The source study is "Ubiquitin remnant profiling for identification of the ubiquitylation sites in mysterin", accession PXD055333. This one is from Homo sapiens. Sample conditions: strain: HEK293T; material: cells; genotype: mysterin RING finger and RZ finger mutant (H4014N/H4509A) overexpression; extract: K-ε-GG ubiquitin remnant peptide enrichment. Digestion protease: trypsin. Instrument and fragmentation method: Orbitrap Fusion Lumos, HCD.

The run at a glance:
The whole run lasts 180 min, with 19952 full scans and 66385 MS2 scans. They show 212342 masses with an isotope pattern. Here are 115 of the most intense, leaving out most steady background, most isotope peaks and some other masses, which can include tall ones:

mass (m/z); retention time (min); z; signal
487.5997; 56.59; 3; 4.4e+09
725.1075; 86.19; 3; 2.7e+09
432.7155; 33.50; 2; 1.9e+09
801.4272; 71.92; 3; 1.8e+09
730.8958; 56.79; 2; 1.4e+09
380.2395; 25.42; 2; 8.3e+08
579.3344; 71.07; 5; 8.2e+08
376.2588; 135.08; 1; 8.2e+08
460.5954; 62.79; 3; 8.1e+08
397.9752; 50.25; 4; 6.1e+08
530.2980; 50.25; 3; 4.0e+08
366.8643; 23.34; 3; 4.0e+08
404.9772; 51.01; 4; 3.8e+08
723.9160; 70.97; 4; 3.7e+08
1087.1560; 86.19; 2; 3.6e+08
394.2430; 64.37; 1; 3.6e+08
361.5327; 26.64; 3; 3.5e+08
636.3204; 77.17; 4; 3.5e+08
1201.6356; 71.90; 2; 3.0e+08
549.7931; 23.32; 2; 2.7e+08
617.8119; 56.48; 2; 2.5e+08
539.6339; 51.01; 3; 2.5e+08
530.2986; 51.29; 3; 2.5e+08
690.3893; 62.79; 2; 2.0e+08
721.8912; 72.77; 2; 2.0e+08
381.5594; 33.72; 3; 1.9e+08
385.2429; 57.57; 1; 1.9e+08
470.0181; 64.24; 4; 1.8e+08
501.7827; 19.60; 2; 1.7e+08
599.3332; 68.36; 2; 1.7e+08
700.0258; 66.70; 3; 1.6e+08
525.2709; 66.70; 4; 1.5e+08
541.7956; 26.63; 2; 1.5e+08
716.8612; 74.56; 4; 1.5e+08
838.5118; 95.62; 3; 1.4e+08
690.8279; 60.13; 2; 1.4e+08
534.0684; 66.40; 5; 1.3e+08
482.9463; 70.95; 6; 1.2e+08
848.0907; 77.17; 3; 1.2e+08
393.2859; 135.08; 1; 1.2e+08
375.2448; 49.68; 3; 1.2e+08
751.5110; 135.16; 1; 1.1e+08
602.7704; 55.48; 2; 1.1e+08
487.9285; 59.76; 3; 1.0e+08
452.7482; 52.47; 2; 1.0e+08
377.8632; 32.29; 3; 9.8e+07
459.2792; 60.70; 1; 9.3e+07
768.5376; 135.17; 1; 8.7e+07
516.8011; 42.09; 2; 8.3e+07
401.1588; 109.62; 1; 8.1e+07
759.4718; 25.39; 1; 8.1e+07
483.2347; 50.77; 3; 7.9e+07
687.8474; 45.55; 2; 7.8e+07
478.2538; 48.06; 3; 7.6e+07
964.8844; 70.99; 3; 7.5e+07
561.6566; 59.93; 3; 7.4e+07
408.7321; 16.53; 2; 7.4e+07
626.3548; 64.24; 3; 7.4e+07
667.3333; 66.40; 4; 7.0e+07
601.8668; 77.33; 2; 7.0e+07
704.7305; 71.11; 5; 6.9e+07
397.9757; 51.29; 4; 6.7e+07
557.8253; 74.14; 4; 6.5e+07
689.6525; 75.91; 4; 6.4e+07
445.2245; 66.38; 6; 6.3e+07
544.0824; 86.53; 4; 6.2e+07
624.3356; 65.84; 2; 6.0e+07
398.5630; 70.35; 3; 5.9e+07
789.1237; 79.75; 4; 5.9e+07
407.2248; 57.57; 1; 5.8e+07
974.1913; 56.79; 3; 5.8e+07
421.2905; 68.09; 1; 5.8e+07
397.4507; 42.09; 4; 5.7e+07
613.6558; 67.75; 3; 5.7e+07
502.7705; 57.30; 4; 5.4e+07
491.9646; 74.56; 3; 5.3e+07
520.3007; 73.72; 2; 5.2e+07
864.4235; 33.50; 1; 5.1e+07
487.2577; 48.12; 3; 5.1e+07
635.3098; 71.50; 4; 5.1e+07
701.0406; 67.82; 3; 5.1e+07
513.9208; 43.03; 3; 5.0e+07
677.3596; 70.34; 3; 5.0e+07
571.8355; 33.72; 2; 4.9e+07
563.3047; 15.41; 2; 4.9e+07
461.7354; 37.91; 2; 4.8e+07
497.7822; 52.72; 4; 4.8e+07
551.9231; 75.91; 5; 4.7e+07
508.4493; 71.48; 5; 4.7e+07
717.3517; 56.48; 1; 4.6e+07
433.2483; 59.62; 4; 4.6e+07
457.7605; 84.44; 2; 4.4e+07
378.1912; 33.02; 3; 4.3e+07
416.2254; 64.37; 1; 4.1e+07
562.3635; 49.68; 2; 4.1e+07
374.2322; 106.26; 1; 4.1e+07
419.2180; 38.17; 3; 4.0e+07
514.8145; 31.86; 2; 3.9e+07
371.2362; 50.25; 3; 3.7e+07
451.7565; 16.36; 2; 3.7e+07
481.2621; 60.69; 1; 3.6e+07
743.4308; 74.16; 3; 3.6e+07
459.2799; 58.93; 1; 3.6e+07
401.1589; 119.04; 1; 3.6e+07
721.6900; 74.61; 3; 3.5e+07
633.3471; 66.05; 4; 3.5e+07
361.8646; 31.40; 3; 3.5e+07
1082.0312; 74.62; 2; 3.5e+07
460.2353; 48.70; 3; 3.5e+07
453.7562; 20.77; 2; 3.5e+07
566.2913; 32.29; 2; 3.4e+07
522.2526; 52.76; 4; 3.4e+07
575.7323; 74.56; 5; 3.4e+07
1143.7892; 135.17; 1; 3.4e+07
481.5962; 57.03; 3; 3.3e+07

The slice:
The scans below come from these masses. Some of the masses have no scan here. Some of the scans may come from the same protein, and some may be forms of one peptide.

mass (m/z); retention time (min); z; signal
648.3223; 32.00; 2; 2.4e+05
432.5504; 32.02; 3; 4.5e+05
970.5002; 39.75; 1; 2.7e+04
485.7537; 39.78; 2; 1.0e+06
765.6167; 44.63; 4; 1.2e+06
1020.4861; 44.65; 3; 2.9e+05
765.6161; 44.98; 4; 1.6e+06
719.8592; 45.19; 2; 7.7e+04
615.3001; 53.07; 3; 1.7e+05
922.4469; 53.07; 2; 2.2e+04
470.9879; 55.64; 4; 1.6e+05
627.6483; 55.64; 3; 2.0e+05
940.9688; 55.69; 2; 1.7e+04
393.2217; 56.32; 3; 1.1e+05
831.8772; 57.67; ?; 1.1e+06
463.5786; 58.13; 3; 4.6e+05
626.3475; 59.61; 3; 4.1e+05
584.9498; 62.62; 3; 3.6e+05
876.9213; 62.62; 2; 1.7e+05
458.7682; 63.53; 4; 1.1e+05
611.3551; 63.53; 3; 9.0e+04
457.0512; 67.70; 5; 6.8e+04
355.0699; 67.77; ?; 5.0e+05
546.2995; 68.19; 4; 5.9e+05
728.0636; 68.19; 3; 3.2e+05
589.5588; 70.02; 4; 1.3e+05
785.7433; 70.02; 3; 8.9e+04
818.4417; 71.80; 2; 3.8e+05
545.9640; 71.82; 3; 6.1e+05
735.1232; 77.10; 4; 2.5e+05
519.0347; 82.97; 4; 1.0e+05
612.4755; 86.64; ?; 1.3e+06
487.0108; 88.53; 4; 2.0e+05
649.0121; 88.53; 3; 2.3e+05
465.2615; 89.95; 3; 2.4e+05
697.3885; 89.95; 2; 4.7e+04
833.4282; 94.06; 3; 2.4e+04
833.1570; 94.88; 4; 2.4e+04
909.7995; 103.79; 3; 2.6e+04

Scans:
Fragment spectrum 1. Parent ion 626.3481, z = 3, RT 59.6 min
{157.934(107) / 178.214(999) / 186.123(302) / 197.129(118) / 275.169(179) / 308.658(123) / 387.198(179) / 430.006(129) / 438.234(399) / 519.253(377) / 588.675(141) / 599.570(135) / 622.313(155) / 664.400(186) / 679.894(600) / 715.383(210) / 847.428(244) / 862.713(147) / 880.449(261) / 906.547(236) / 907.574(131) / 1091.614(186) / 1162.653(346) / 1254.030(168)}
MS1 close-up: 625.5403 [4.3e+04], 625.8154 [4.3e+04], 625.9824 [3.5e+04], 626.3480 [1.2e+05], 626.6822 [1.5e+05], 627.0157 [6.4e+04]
Peak annotations: {"275.169": "y3", "438.234": "y4", "664.400": "y6", "906.547": "y7", "1091.614": "y9", "1162.653": "y10", "679.894": "y12++", "186.123": "b2", "519.253": "b5", "308.658": "b6++", "715.383": "b7", "197.129": "internal-PV"}
Hits:
1. GKDAFPVAGQK(+114.04)LIYAGK, probability 99%
Source protein: UV excision repair protein RAD23 homolog B (RAD23B, P54727)

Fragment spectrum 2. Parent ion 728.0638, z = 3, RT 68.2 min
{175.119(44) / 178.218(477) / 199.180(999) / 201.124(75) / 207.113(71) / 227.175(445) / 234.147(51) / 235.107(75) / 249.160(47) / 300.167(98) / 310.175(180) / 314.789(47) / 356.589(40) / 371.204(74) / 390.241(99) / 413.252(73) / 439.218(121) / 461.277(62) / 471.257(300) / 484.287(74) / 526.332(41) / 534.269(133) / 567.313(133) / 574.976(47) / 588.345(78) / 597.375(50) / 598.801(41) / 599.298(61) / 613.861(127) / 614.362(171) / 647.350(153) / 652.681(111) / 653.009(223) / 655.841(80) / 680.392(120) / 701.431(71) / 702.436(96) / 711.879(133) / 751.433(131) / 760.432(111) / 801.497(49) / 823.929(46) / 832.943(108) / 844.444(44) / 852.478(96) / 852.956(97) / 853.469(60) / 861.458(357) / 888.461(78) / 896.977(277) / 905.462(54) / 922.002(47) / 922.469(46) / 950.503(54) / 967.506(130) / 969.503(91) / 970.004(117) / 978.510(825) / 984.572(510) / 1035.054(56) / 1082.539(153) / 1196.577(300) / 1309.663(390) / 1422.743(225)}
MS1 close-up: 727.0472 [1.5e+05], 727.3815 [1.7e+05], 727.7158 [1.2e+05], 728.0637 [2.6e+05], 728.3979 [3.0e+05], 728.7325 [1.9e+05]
Peak annotations: {"310.175": "y2", "439.218": "y3", "567.313": "y4", "680.392": "y5", "751.433": "y6", "852.478": "y7", "967.506": "y8", "1082.539": "y9", "1196.577": "y10", "598.801": "y10++", "1309.663": "y11", "1422.743": "y12", "711.879": "y12++", "832.943": "y13++", "861.458": "y14++", "896.977": "y15++", "978.510": "y16++", "1035.054": "y17++", "227.175": "b2", "390.241": "b3", "461.277": "b4", "760.432": "b6", "823.929": "y13-H2O++", "852.956": "y14-NH3++", "888.461": "y15-NH3++", "969.503": "y16-H2O++", "970.004": "y16-NH3++", "199.180": "a2", "207.113": "internal-YA-CO", "235.107": "internal-YA", "300.167": "internal-GK(+114.04)", "371.204": "internal-AGK(+114.04)", "413.252": "internal-GK(+114.04)I", "484.287": "internal-AGK(+114.04)I", "526.332": "internal-GK(+114.04)IL", "534.269": "internal-YAGK(+114.04)"}
Hits:
1. LIYAGK(+114.04)ILNDDTALKEYK, probability 99%
Source protein: UV excision repair protein RAD23 homolog B (RAD23B, P54727)

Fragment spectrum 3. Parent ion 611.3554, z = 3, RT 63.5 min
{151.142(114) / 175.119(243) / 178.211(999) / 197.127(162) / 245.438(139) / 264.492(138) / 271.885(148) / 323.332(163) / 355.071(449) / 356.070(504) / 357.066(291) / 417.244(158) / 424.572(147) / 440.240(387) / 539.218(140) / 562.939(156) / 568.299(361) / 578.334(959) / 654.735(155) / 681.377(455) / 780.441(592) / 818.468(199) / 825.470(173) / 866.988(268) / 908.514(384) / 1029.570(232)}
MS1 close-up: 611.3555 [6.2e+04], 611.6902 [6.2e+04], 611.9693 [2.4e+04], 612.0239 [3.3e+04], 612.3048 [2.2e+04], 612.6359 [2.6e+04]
Peak annotations: {"175.119": "y1", "440.240": "y3", "568.299": "y4", "681.377": "y5", "780.441": "y6", "908.514": "y7", "818.468": "y13++", "866.988": "y14++", "578.334": "y14+++", "197.127": "b2"}
Hits:
1. VPAK(+114.04)STLLQVLQHQR, probability 99%
Source protein: Tetratricopeptide repeat protein 4 (TTC4, O95801)

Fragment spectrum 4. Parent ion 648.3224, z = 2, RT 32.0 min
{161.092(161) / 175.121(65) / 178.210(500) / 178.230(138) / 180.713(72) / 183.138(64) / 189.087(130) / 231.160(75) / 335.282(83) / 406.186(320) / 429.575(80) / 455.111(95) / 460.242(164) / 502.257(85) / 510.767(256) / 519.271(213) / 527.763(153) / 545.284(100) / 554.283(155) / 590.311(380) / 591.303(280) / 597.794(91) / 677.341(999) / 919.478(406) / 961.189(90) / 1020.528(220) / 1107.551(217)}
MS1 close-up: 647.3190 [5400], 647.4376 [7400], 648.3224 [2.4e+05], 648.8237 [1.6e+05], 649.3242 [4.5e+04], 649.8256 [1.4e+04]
Peak annotations: {"175.121": "y1", "406.186": "y3", "519.271": "y4", "590.311": "y5", "677.341": "y6", "919.478": "y7", "460.242": "y7++", "1020.528": "y8", "510.767": "y8++", "1107.551": "y9", "554.283": "y9++", "597.794": "y10++", "189.087": "b2", "502.257": "y8-NH3++", "545.284": "y9-H2O++", "161.092": "a2"}
Hits:
1. TSSTK(+114.04)SAIC(+57.02)AR, probability 99%
Source protein: DNA excision repair protein ERCC-6-like (ERCC6L, Q2NKX8)

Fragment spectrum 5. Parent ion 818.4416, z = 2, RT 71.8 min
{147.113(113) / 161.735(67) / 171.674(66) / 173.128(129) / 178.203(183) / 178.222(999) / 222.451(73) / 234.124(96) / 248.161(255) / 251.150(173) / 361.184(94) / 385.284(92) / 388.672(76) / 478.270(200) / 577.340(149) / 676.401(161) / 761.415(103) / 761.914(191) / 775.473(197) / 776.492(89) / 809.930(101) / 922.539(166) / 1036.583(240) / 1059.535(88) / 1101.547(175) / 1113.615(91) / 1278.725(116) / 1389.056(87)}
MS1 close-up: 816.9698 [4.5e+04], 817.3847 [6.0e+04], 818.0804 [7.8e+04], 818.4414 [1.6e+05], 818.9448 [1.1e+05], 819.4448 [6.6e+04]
Peak annotations: {"147.113": "y1", "248.161": "y2", "478.270": "y4", "577.340": "y5", "676.401": "y6", "775.473": "y7", "922.539": "y8", "1036.583": "y9", "1278.725": "y10", "1059.535": "b8", "809.930": "prec-NH3++", "361.184": "internal-NFV"}
Hits:
1. IDEK(+114.04)NFVVVMVTK, probability 99%
Source protein: UV excision repair protein RAD23 homolog B (RAD23B, P54727) (or a close relative)

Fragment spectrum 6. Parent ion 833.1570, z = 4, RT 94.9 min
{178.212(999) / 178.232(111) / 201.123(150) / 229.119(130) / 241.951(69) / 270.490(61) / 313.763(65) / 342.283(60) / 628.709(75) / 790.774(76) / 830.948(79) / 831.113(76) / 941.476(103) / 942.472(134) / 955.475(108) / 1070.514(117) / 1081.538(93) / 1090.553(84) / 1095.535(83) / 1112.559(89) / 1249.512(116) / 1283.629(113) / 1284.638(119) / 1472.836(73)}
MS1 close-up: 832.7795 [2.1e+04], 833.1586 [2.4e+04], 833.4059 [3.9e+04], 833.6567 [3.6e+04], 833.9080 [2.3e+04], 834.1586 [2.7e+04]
Peak annotations: {"941.476": "y7", "1070.514": "y8", "1283.629": "y10", "955.475": "y14++", "229.119": "b2", "201.123": "a2", "1284.638": "y10 M+1"}
Hits:
1. DLVGMGHHFLPSEPTK(+114.04)WNVEDVYEFIR, probability 60%
Source protein: Polyhomeotic-like protein 2 (PHC2, Q8IXK0), if the peptide is right

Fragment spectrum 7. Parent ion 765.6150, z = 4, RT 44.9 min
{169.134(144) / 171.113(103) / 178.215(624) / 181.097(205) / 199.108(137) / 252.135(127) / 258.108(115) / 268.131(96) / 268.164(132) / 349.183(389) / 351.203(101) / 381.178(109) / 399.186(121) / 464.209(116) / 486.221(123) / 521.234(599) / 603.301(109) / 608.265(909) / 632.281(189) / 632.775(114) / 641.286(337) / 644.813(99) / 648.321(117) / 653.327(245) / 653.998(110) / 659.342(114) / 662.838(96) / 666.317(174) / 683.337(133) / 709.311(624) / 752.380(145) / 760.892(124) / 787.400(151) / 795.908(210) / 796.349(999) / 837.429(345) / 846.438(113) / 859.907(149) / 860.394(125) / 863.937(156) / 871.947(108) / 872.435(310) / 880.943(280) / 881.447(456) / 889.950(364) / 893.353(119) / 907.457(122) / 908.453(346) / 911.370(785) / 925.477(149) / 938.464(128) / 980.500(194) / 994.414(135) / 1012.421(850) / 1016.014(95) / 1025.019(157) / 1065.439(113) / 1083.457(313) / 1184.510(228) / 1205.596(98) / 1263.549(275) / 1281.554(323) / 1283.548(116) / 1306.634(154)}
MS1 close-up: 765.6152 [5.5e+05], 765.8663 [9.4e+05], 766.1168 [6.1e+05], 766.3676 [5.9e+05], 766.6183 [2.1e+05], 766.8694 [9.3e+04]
Peak annotations: {"349.183": "y3", "464.209": "y4", "521.234": "y5", "608.265": "y6", "709.311": "y7", "796.349": "y8", "911.370": "y9", "1012.421": "y10", "1083.457": "y11", "1184.510": "y12", "1281.554": "y13", "641.286": "y13++", "258.108": "b2", "683.337": "b6", "925.477": "b7", "795.908": "b14++", "846.438": "b15++", "889.950": "b16++", "938.464": "b17++", "893.353": "y9-H2O", "994.414": "y10-H2O", "1065.439": "y11-H2O", "1263.549": "y13-H2O", "632.281": "y13-H2O++", "632.775": "y13-NH3++", "859.907": "y18-H2O++", "860.394": "y18-NH3++", "666.317": "b6-NH3", "907.457": "b7-H2O", "908.453": "b7-NH3", "1205.596": "b10-NH3", "603.301": "b10-NH3++", "1306.634": "b11-NH3", "653.327": "b11-H2O++", "787.400": "b14-NH3++", "837.429": "b15-H2O++", "880.943": "b16-H2O++", "881.447": "b16-NH3++", "980.500": "b18-NH3++", "1016.014": "b19-NH3++", "171.113": "internal-VA", "181.097": "internal-TP-H2O", "199.108": "internal-TP", "268.164": "internal-PVA", "399.186": "internal-PAET", "486.221": "internal-PTATD"}
Hits:
1. QEKPAEK(+114.04)PAETPVATSPTATDSTSGDSSR, probability 98%
Source protein: UV excision repair protein RAD23 homolog B (RAD23B, P54727)

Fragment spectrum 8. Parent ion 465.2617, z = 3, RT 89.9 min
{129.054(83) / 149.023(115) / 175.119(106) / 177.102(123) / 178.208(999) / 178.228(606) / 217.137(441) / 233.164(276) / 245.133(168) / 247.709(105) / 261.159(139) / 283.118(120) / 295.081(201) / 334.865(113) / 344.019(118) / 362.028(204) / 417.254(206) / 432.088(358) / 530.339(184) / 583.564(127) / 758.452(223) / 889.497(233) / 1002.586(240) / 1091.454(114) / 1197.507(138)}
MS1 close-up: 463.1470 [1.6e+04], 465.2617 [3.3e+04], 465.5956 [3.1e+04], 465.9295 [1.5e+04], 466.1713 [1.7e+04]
Peak annotations: {"175.119": "y1", "417.254": "y2", "530.339": "y3", "758.452": "y5", "889.497": "y6", "1002.586": "y7", "334.865": "y7+++", "245.133": "b2", "217.137": "a2"}
Hits:
1. MIFLMDLLK(+114.04)R, probability 99%
Source protein: DNA excision repair protein ERCC-6-like (ERCC6L, Q2NKX8)

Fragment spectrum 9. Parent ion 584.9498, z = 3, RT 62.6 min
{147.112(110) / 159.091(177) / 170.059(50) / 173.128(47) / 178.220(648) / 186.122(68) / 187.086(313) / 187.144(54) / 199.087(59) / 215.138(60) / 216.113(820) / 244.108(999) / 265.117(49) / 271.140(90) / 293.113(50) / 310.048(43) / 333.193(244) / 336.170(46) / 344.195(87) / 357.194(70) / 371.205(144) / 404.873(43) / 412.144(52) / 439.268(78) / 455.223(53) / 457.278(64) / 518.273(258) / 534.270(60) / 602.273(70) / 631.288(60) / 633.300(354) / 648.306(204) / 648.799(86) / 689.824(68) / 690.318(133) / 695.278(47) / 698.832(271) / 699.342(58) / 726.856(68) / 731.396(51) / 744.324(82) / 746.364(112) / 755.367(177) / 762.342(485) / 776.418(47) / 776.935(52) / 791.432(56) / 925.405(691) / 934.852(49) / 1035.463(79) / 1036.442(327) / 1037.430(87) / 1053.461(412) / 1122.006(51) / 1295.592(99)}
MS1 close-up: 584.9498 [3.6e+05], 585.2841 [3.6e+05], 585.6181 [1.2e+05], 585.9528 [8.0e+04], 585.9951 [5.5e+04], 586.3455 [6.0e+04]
Peak annotations: {"147.112": "y1", "333.193": "y2", "518.273": "y4", "633.300": "y5", "762.342": "y6", "925.405": "y7", "1053.461": "y8", "1295.592": "y9", "648.306": "y9++", "698.832": "y10++", "755.367": "y11++", "244.108": "b2", "357.194": "b3", "744.324": "y6-H2O", "1035.463": "y8-H2O", "1036.442": "y8-NH3", "689.824": "y10-H2O++", "690.318": "y10-NH3++", "746.364": "y11-H2O++", "216.113": "a2", "187.144": "internal-LT-CO", "215.138": "internal-LT", "265.117": "internal-YE-CO", "293.113": "internal-YE", "344.195": "internal-TK(+114.04)", "371.205": "internal-K(+114.04)Q", "439.268": "internal-LTK(+114.04)-H2O", "457.278": "internal-LTK(+114.04)", "534.270": "internal-K(+114.04)QY", "159.091": "Imm-W"}
Hits:
1. GWLTK(+114.04)QYEDGQWK, probability 99%
Source protein: Myosin phosphatase Rho-interacting protein (MPRIP, Q6WCQ1)

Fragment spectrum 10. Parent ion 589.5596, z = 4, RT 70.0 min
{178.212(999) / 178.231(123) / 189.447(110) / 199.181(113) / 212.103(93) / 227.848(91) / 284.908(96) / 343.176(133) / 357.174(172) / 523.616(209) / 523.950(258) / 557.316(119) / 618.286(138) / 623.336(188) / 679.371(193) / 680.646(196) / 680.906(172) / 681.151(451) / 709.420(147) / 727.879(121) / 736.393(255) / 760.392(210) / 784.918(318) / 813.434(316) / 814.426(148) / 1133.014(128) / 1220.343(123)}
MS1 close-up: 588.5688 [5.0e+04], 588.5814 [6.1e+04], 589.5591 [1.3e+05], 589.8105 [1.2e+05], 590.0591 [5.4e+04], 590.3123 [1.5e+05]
Peak annotations: {"760.392": "y6", "679.371": "y11++", "736.393": "y12++", "784.918": "y13++", "523.616": "y13+++", "813.434": "y14++", "727.879": "y12-NH3++", "357.174": "b6-NH3++", "523.950": "y13+++ M+1"}
Hits:
1. STK(+114.04)ADIGPNLDQLKDDEILR, probability 90%
Source protein: DNA excision repair protein ERCC-6-like (ERCC6L, Q2NKX8)

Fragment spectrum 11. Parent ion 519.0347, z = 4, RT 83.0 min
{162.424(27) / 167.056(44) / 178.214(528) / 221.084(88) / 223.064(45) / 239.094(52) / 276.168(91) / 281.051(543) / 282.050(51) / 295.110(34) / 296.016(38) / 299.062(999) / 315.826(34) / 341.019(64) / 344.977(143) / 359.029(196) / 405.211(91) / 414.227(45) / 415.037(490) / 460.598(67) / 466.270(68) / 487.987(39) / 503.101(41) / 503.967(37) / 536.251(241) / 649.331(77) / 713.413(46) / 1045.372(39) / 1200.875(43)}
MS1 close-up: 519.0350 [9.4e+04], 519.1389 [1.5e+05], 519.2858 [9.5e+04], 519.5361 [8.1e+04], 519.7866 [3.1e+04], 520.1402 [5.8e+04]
Peak annotations: {"276.168": "y2", "405.211": "y3", "536.251": "y4", "649.331": "y5"}
Hits:
1. K(+114.04)FVSLDHIKELLMETR, probability 60%
2. KFVSLDHIK(+114.04)ELLMETR, probability 30%
Source protein: DNA excision repair protein ERCC-6-like (ERCC6L, Q2NKX8)

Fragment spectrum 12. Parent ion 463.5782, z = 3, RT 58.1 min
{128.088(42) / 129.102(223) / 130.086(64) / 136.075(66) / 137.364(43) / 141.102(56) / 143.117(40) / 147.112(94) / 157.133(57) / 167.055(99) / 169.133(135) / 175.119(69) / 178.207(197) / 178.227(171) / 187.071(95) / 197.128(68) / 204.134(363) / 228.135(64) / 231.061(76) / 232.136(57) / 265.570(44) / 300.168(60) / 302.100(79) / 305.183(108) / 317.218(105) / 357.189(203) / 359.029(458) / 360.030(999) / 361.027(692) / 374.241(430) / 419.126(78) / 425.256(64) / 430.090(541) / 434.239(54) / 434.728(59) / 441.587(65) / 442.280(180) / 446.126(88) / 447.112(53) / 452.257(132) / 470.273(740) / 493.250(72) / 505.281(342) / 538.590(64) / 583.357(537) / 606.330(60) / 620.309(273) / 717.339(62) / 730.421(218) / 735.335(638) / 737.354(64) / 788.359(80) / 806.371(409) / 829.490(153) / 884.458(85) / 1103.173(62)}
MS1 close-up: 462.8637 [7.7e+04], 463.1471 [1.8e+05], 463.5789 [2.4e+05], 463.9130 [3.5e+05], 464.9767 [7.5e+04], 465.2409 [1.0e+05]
Peak annotations: {"147.112": "y1", "204.134": "y2", "317.218": "y3", "374.241": "y4", "505.281": "y5", "620.309": "y6", "735.335": "y7", "806.371": "y8", "300.168": "b2", "357.189": "b3", "470.273": "b4", "583.357": "b5", "884.458": "b8", "129.102": "y1-H2O", "130.086": "y1-NH3", "788.359": "y8-H2O", "452.257": "b4-H2O", "442.280": "a4", "187.071": "internal-AD", "228.135": "internal-GGI", "231.061": "internal-DD", "302.100": "internal-ADD", "419.126": "internal-DDMG"}
Hits:
1. K(+114.04)GGILADDMGLGK, probability 99%
Source protein: DNA excision repair protein ERCC-6-like (ERCC6L, Q2NKX8)

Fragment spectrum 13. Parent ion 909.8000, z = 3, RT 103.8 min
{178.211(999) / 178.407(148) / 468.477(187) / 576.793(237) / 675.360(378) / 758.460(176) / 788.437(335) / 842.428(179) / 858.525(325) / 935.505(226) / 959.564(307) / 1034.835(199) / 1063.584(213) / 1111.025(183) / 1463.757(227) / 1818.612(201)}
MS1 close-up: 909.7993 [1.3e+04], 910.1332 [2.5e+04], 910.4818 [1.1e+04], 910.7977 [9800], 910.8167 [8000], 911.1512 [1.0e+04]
Peak annotations: {"675.360": "y6", "788.437": "y7", "935.505": "y8", "1063.584": "y9", "576.793": "b10++"}
Hits:
1. AVFWHSSTHVLGAAAEQFLGAVLC(+57.02)R, probability 60%
Source protein: Threonine--tRNA ligase, mitochondrial (TARS2, Q9BW92), if the peptide is right

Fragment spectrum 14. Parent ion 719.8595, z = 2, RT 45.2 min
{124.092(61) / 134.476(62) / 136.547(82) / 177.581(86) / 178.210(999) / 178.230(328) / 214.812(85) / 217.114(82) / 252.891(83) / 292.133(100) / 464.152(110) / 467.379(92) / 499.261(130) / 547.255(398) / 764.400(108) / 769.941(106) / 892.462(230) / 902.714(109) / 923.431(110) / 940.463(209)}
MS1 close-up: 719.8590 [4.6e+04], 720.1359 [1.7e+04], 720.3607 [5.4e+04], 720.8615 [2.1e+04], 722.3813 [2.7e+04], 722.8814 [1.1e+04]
Peak annotations: {"292.133": "y2", "547.255": "y5", "940.463": "y9", "499.261": "b3", "764.400": "b6", "892.462": "b7", "923.431": "y9-NH3"}
Hits:
1. K(+114.04)QQPPAQPGTC(+57.02)I, probability 90%
Source protein: Attractin (ATRN, O75882)

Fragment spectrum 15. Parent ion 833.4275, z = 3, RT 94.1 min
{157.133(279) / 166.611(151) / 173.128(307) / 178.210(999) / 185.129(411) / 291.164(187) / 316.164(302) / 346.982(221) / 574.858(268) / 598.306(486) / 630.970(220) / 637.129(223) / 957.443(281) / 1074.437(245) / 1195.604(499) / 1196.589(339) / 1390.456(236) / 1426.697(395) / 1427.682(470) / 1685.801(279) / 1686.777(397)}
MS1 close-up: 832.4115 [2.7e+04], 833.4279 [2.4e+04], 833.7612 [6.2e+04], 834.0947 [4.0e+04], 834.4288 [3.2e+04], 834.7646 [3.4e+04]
Peak annotations: {"1195.604": "y8", "598.306": "y8++", "1426.697": "y11", "1685.801": "y13", "185.129": "b2", "157.133": "a2", "316.164": "internal-PAF"}
Hits:
1. ALTPAFLVC(+57.02)VGSSPFC(+57.02)K(+114.04)NFLR, probability 60%
Source protein: Tetratricopeptide repeat protein 4 (TTC4, O95801), if the peptide is right

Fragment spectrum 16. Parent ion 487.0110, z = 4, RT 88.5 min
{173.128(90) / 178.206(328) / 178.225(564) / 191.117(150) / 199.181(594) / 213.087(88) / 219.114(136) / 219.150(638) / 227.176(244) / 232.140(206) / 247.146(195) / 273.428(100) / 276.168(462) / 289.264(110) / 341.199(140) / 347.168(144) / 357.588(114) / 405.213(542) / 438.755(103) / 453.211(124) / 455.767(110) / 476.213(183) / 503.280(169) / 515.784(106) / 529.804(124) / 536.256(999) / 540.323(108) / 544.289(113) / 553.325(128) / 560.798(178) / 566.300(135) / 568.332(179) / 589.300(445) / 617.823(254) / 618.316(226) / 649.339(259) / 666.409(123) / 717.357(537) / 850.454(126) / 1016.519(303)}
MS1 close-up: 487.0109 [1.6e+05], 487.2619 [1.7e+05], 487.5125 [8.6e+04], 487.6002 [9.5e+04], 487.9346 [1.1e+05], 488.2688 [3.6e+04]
Peak annotations: {"276.168": "y2", "405.213": "y3", "536.256": "y4", "649.339": "y5", "247.146": "b2", "219.150": "a2", "453.211": "internal-SLDH"}
Hits:
1. FVSLDHIK(+114.04)ELLMETR, probability 90%
Source protein: DNA excision repair protein ERCC-6-like (ERCC6L, Q2NKX8)

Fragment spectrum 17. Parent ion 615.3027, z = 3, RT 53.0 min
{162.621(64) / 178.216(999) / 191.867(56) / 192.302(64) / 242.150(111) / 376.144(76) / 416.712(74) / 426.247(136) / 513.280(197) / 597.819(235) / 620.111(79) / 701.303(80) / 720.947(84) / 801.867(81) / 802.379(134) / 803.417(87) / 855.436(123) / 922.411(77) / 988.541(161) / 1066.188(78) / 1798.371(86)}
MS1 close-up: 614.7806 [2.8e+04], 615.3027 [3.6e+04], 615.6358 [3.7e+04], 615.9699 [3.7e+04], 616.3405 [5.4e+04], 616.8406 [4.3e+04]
Peak annotations: {"426.247": "y4", "513.280": "y5", "855.436": "y8", "597.819": "y10++"}
Hits:
1. QFDASTPK(+114.04)NDISPPGR, probability 90%
Source protein: DNA excision repair protein ERCC-6-like (ERCC6L, Q2NKX8)

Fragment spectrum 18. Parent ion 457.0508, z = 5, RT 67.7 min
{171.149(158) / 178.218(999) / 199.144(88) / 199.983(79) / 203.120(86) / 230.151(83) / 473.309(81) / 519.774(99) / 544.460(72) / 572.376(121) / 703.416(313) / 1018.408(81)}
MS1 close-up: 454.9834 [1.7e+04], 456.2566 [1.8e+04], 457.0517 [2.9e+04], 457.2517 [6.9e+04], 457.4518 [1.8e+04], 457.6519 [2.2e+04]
Peak annotations: {"473.309": "y4", "572.376": "y5", "703.416": "y6"}
Hits:
1. EYK(+114.04)IDEKNFVVVMVTKPK, probability 30%
2. EYKIDEK(+114.04)NFVVVMVTKPK, probability 30%
Source protein: UV excision repair protein RAD23 homolog B (RAD23B, P54727), if the peptide is right

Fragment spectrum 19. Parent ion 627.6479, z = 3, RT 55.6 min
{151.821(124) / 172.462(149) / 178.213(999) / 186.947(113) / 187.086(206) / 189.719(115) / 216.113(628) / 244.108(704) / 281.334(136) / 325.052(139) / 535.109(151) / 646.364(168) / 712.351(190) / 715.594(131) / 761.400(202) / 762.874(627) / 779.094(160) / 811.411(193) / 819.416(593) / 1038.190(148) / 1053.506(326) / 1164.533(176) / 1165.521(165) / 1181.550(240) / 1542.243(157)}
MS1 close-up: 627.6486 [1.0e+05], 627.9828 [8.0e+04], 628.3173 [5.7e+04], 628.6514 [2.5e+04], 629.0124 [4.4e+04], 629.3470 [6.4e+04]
Compared with scan 9, the neutral mass is about 128.09 Da heavier. Recurring here: scan 9's b2. Moved by the same mass, divided by the ion's charge: scan 9's y4 to 646.364 (y5 here), y5 to 761.400 (y6 here), y7 to 1053.506 (y8 here), y8 to 1181.550 (y9 here), y9++ to 712.351 (y10++ here).
Peak annotations: {"646.364": "y5", "761.400": "y6", "1053.506": "y8", "1181.550": "y9", "712.351": "y10++", "762.874": "y11++", "819.416": "y12++", "244.108": "b2", "1164.533": "y9-NH3", "811.411": "b6-NH3", "216.113": "a2"}
Hits:
1. GWLTK(+114.04)QYEDGQWKK, probability 99%
Source protein: Myosin phosphatase Rho-interacting protein (MPRIP, Q6WCQ1)

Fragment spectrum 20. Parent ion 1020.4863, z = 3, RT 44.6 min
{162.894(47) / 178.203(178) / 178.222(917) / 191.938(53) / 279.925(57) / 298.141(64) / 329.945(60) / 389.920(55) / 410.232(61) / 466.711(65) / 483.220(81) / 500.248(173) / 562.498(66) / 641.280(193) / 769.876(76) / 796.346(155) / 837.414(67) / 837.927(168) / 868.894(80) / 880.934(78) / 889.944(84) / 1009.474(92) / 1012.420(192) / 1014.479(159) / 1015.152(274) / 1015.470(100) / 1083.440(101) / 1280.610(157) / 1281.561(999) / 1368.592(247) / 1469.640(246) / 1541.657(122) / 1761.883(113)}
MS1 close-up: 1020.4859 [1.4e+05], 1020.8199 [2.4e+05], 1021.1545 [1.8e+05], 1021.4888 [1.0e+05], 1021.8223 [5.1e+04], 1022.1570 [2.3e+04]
Same neutral mass as scan 7, at another charge and at about the same time. A modification may sit on another residue here, which would move the fragments between the two sites. The peaks in common include scan 7's b16++, y8, y10, y13 and y13++.
Peak annotations: {"796.346": "y8", "1012.420": "y10", "1281.561": "y13", "641.280": "y13++", "1368.592": "y14", "1469.640": "y15", "1280.610": "y26++", "500.248": "b3", "889.944": "b16++", "483.220": "b3-NH3", "837.927": "b15-NH3++", "1761.883": "b16-NH3", "1014.479": "prec-H2O+++", "298.141": "internal-PAE"}
Hits:
1. QEK(+114.04)PAEKPAETPVATSPTATDSTSGDSSR, probability 90%
Source protein: UV excision repair protein RAD23 homolog B (RAD23B, P54727)

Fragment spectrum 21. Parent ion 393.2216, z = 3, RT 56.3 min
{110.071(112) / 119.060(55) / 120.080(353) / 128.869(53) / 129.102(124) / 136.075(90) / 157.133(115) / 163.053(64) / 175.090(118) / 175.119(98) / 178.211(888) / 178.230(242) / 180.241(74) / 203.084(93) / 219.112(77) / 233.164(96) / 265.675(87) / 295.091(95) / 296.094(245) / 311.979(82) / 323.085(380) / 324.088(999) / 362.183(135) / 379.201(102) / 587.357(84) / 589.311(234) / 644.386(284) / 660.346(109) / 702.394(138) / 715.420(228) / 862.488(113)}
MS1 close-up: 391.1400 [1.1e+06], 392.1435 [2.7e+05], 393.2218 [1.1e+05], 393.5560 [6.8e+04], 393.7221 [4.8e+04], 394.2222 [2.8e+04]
Peak annotations: {"175.119": "y1", "265.675": "y3++", "587.357": "y4", "644.386": "y5", "715.420": "y6", "862.488": "y7", "203.084": "b2", "175.090": "a2", "120.080": "Imm-F"}
Hits:
1. MALFAGGK(+114.04)LR, probability 99%
Source protein: Transmembrane emp24 domain-containing protein 4 (TMED4, Q7Z7H5)

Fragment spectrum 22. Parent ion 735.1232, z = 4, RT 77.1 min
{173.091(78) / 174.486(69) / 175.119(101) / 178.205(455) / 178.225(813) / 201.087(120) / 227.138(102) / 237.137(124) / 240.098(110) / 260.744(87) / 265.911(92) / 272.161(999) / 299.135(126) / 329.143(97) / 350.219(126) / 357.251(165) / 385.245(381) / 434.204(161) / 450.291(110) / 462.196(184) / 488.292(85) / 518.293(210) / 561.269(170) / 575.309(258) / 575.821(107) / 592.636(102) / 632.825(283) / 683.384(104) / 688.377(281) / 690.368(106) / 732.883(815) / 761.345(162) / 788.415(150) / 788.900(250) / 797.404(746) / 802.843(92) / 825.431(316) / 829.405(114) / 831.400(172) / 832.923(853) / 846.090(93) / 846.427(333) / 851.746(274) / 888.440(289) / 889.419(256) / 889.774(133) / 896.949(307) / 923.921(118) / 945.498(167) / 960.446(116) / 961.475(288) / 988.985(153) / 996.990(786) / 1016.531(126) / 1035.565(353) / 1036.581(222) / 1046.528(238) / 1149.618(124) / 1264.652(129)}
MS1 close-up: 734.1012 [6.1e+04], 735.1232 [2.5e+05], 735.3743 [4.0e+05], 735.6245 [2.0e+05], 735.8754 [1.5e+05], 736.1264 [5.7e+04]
Peak annotations: {"175.119": "y1", "488.292": "y3", "688.377": "y5", "825.431": "y6", "1035.565": "y8", "518.293": "y8++", "1149.618": "y9", "575.309": "y9++", "1264.652": "y10", "632.825": "y10++", "732.883": "y12++", "797.404": "y13++", "832.923": "y14++", "896.949": "y15++", "961.475": "y16++", "996.990": "y17++", "1046.528": "y18++", "851.746": "y22+++", "272.161": "b3", "385.245": "b4", "683.384": "b7", "846.427": "b8", "945.498": "b9", "1016.531": "b10", "788.900": "y13-NH3++", "888.440": "y15-NH3++", "829.405": "b8-NH3", "357.251": "a4", "173.091": "internal-AE-CO", "201.087": "internal-AE", "299.135": "internal-PSN", "329.143": "internal-AEQ", "462.196": "internal-PSNY", "561.269": "internal-PSNYV"}
Hits:
1. TGLIPSNYVAEQAESIDNPLHEAAK(+114.04)R, probability 99%
Source protein: Osteoclast-stimulating factor 1 (OSTF1, Q92882)

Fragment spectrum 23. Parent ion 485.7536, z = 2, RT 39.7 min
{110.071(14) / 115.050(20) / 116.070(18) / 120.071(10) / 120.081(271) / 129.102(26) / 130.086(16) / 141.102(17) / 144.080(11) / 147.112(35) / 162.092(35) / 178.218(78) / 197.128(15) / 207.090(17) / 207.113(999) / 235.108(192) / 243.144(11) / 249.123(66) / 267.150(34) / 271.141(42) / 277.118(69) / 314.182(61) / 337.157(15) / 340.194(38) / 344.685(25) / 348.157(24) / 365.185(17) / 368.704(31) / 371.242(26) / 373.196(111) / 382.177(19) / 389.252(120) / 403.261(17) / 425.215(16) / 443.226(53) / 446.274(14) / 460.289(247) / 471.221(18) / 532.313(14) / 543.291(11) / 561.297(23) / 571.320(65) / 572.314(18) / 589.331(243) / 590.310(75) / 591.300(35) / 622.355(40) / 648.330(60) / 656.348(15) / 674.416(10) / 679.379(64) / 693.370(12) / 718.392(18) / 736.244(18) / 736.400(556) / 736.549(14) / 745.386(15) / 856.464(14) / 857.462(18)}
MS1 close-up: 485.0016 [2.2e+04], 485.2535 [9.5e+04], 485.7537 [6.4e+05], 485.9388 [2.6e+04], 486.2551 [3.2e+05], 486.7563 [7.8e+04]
Peak annotations: {"147.112": "y1", "389.252": "y2", "460.289": "y3", "589.331": "y4", "736.400": "y5", "368.704": "y5++", "235.108": "b2", "382.177": "b3", "129.102": "y1-H2O", "130.086": "y1-NH3", "371.242": "y2-H2O", "571.320": "y4-H2O", "718.392": "y5-H2O", "207.113": "a2", "249.123": "internal-FE-CO", "277.118": "internal-FE", "314.182": "internal-AK(+114.04)", "348.157": "internal-FEA", "425.215": "internal-EAK(+114.04)-H2O", "443.226": "internal-EAK(+114.04)", "120.081": "Imm-F"}
Hits:
1. SFFEAK(+114.04)K, probability 99%
Source protein: Transmembrane emp24 domain-containing protein 4 (TMED4, Q7Z7H5) (or a close relative)

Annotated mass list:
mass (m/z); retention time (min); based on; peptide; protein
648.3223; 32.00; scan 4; TSSTK(+114.04)SAIC(+57.02)AR; ERCC6L
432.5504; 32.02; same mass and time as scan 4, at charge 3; TSSTK(+114.04)SAIC(+57.02)AR; ERCC6L
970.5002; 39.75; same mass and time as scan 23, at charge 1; SFFEAK(+114.04)K; TMED4 (or a close relative)
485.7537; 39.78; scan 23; SFFEAK(+114.04)K; TMED4 (or a close relative)
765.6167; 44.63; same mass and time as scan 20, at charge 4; QEK(+114.04)PAEKPAETPVATSPTATDSTSGDSSR; RAD23B
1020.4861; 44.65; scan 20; QEK(+114.04)PAEKPAETPVATSPTATDSTSGDSSR; RAD23B
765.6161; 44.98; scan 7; QEKPAEK(+114.04)PAETPVATSPTATDSTSGDSSR; RAD23B
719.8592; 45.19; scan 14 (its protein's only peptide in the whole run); K(+114.04)QQPPAQPGTC(+57.02)I; ATRN (rests on one peptide)
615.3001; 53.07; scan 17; QFDASTPK(+114.04)NDISPPGR; ERCC6L
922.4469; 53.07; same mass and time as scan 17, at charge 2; QFDASTPK(+114.04)NDISPPGR; ERCC6L
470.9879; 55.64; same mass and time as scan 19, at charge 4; GWLTK(+114.04)QYEDGQWKK; MPRIP
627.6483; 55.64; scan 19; GWLTK(+114.04)QYEDGQWKK; MPRIP
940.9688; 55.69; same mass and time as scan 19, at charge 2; GWLTK(+114.04)QYEDGQWKK; MPRIP
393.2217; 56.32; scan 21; MALFAGGK(+114.04)LR; TMED4
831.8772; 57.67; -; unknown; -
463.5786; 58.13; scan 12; K(+114.04)GGILADDMGLGK; ERCC6L
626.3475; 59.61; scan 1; GKDAFPVAGQK(+114.04)LIYAGK; RAD23B
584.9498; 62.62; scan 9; GWLTK(+114.04)QYEDGQWK; MPRIP
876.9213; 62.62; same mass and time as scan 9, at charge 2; GWLTK(+114.04)QYEDGQWK; MPRIP
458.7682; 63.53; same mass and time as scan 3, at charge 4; VPAK(+114.04)STLLQVLQHQR; TTC4
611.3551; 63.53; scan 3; VPAK(+114.04)STLLQVLQHQR; TTC4
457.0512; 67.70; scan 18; EYK(+114.04)IDEKNFVVVMVTKPK (only a guess); RAD23B, if the peptide is right
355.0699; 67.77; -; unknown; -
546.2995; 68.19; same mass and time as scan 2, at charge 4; LIYAGK(+114.04)ILNDDTALKEYK; RAD23B
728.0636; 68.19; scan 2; LIYAGK(+114.04)ILNDDTALKEYK; RAD23B
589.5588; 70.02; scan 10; STK(+114.04)ADIGPNLDQLKDDEILR; ERCC6L
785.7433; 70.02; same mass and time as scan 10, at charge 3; STK(+114.04)ADIGPNLDQLKDDEILR; ERCC6L
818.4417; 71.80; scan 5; IDEK(+114.04)NFVVVMVTK; RAD23B (or a close relative)
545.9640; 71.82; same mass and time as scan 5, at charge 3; IDEK(+114.04)NFVVVMVTK; RAD23B (or a close relative)
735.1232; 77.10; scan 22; TGLIPSNYVAEQAESIDNPLHEAAK(+114.04)R; OSTF1
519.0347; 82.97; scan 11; K(+114.04)FVSLDHIKELLMETR (site uncertain); ERCC6L
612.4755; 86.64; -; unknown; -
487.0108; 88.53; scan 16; FVSLDHIK(+114.04)ELLMETR; ERCC6L
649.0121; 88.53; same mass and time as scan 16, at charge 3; FVSLDHIK(+114.04)ELLMETR; ERCC6L
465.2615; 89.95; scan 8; MIFLMDLLK(+114.04)R; ERCC6L
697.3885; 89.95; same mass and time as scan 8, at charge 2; MIFLMDLLK(+114.04)R; ERCC6L
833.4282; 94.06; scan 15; ALTPAFLVC(+57.02)VGSSPFC(+57.02)K(+114.04)NFLR (uncertain); TTC4, if the peptide is right
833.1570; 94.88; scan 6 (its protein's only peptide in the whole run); DLVGMGHHFLPSEPTK(+114.04)WNVEDVYEFIR (uncertain); PHC2, if the peptide is right (rests on one peptide)
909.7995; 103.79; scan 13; AVFWHSSTHVLGAAAEQFLGAVLC(+57.02)R (uncertain); TARS2, if the peptide is right

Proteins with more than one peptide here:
- Scans 1, 2, 5, 7 and 20: 4 peptides of UV excision repair protein RAD23 homolog B (RAD23B, P54727). These scans cover residues 35-76 and 145-173 of its 409 residues. 1 of the peptides could also come from a close relative. Scan 18 may belong here too.
- Scans 4, 8, 10, 11, 12, 16 and 17: 7 peptides of DNA excision repair protein ERCC-6-like (ERCC6L, Q2NKX8). These scans cover residues 116-128, 235-245, 383-398, 462-471, 872-891 and 1058-1073 of its 1250 residues.
- Scans 9 and 19: 2 peptides of Myosin phosphatase Rho-interacting protein (MPRIP, Q6WCQ1). These scans cover residues 392-405 of its 1025 residues.
- Scans 21 and 23: 2 peptides of Transmembrane emp24 domain-containing protein 4 (TMED4, Q7Z7H5). These scans cover residues 121-130 and 219-225 of its 227 residues. 1 of the peptides could also come from a close relative.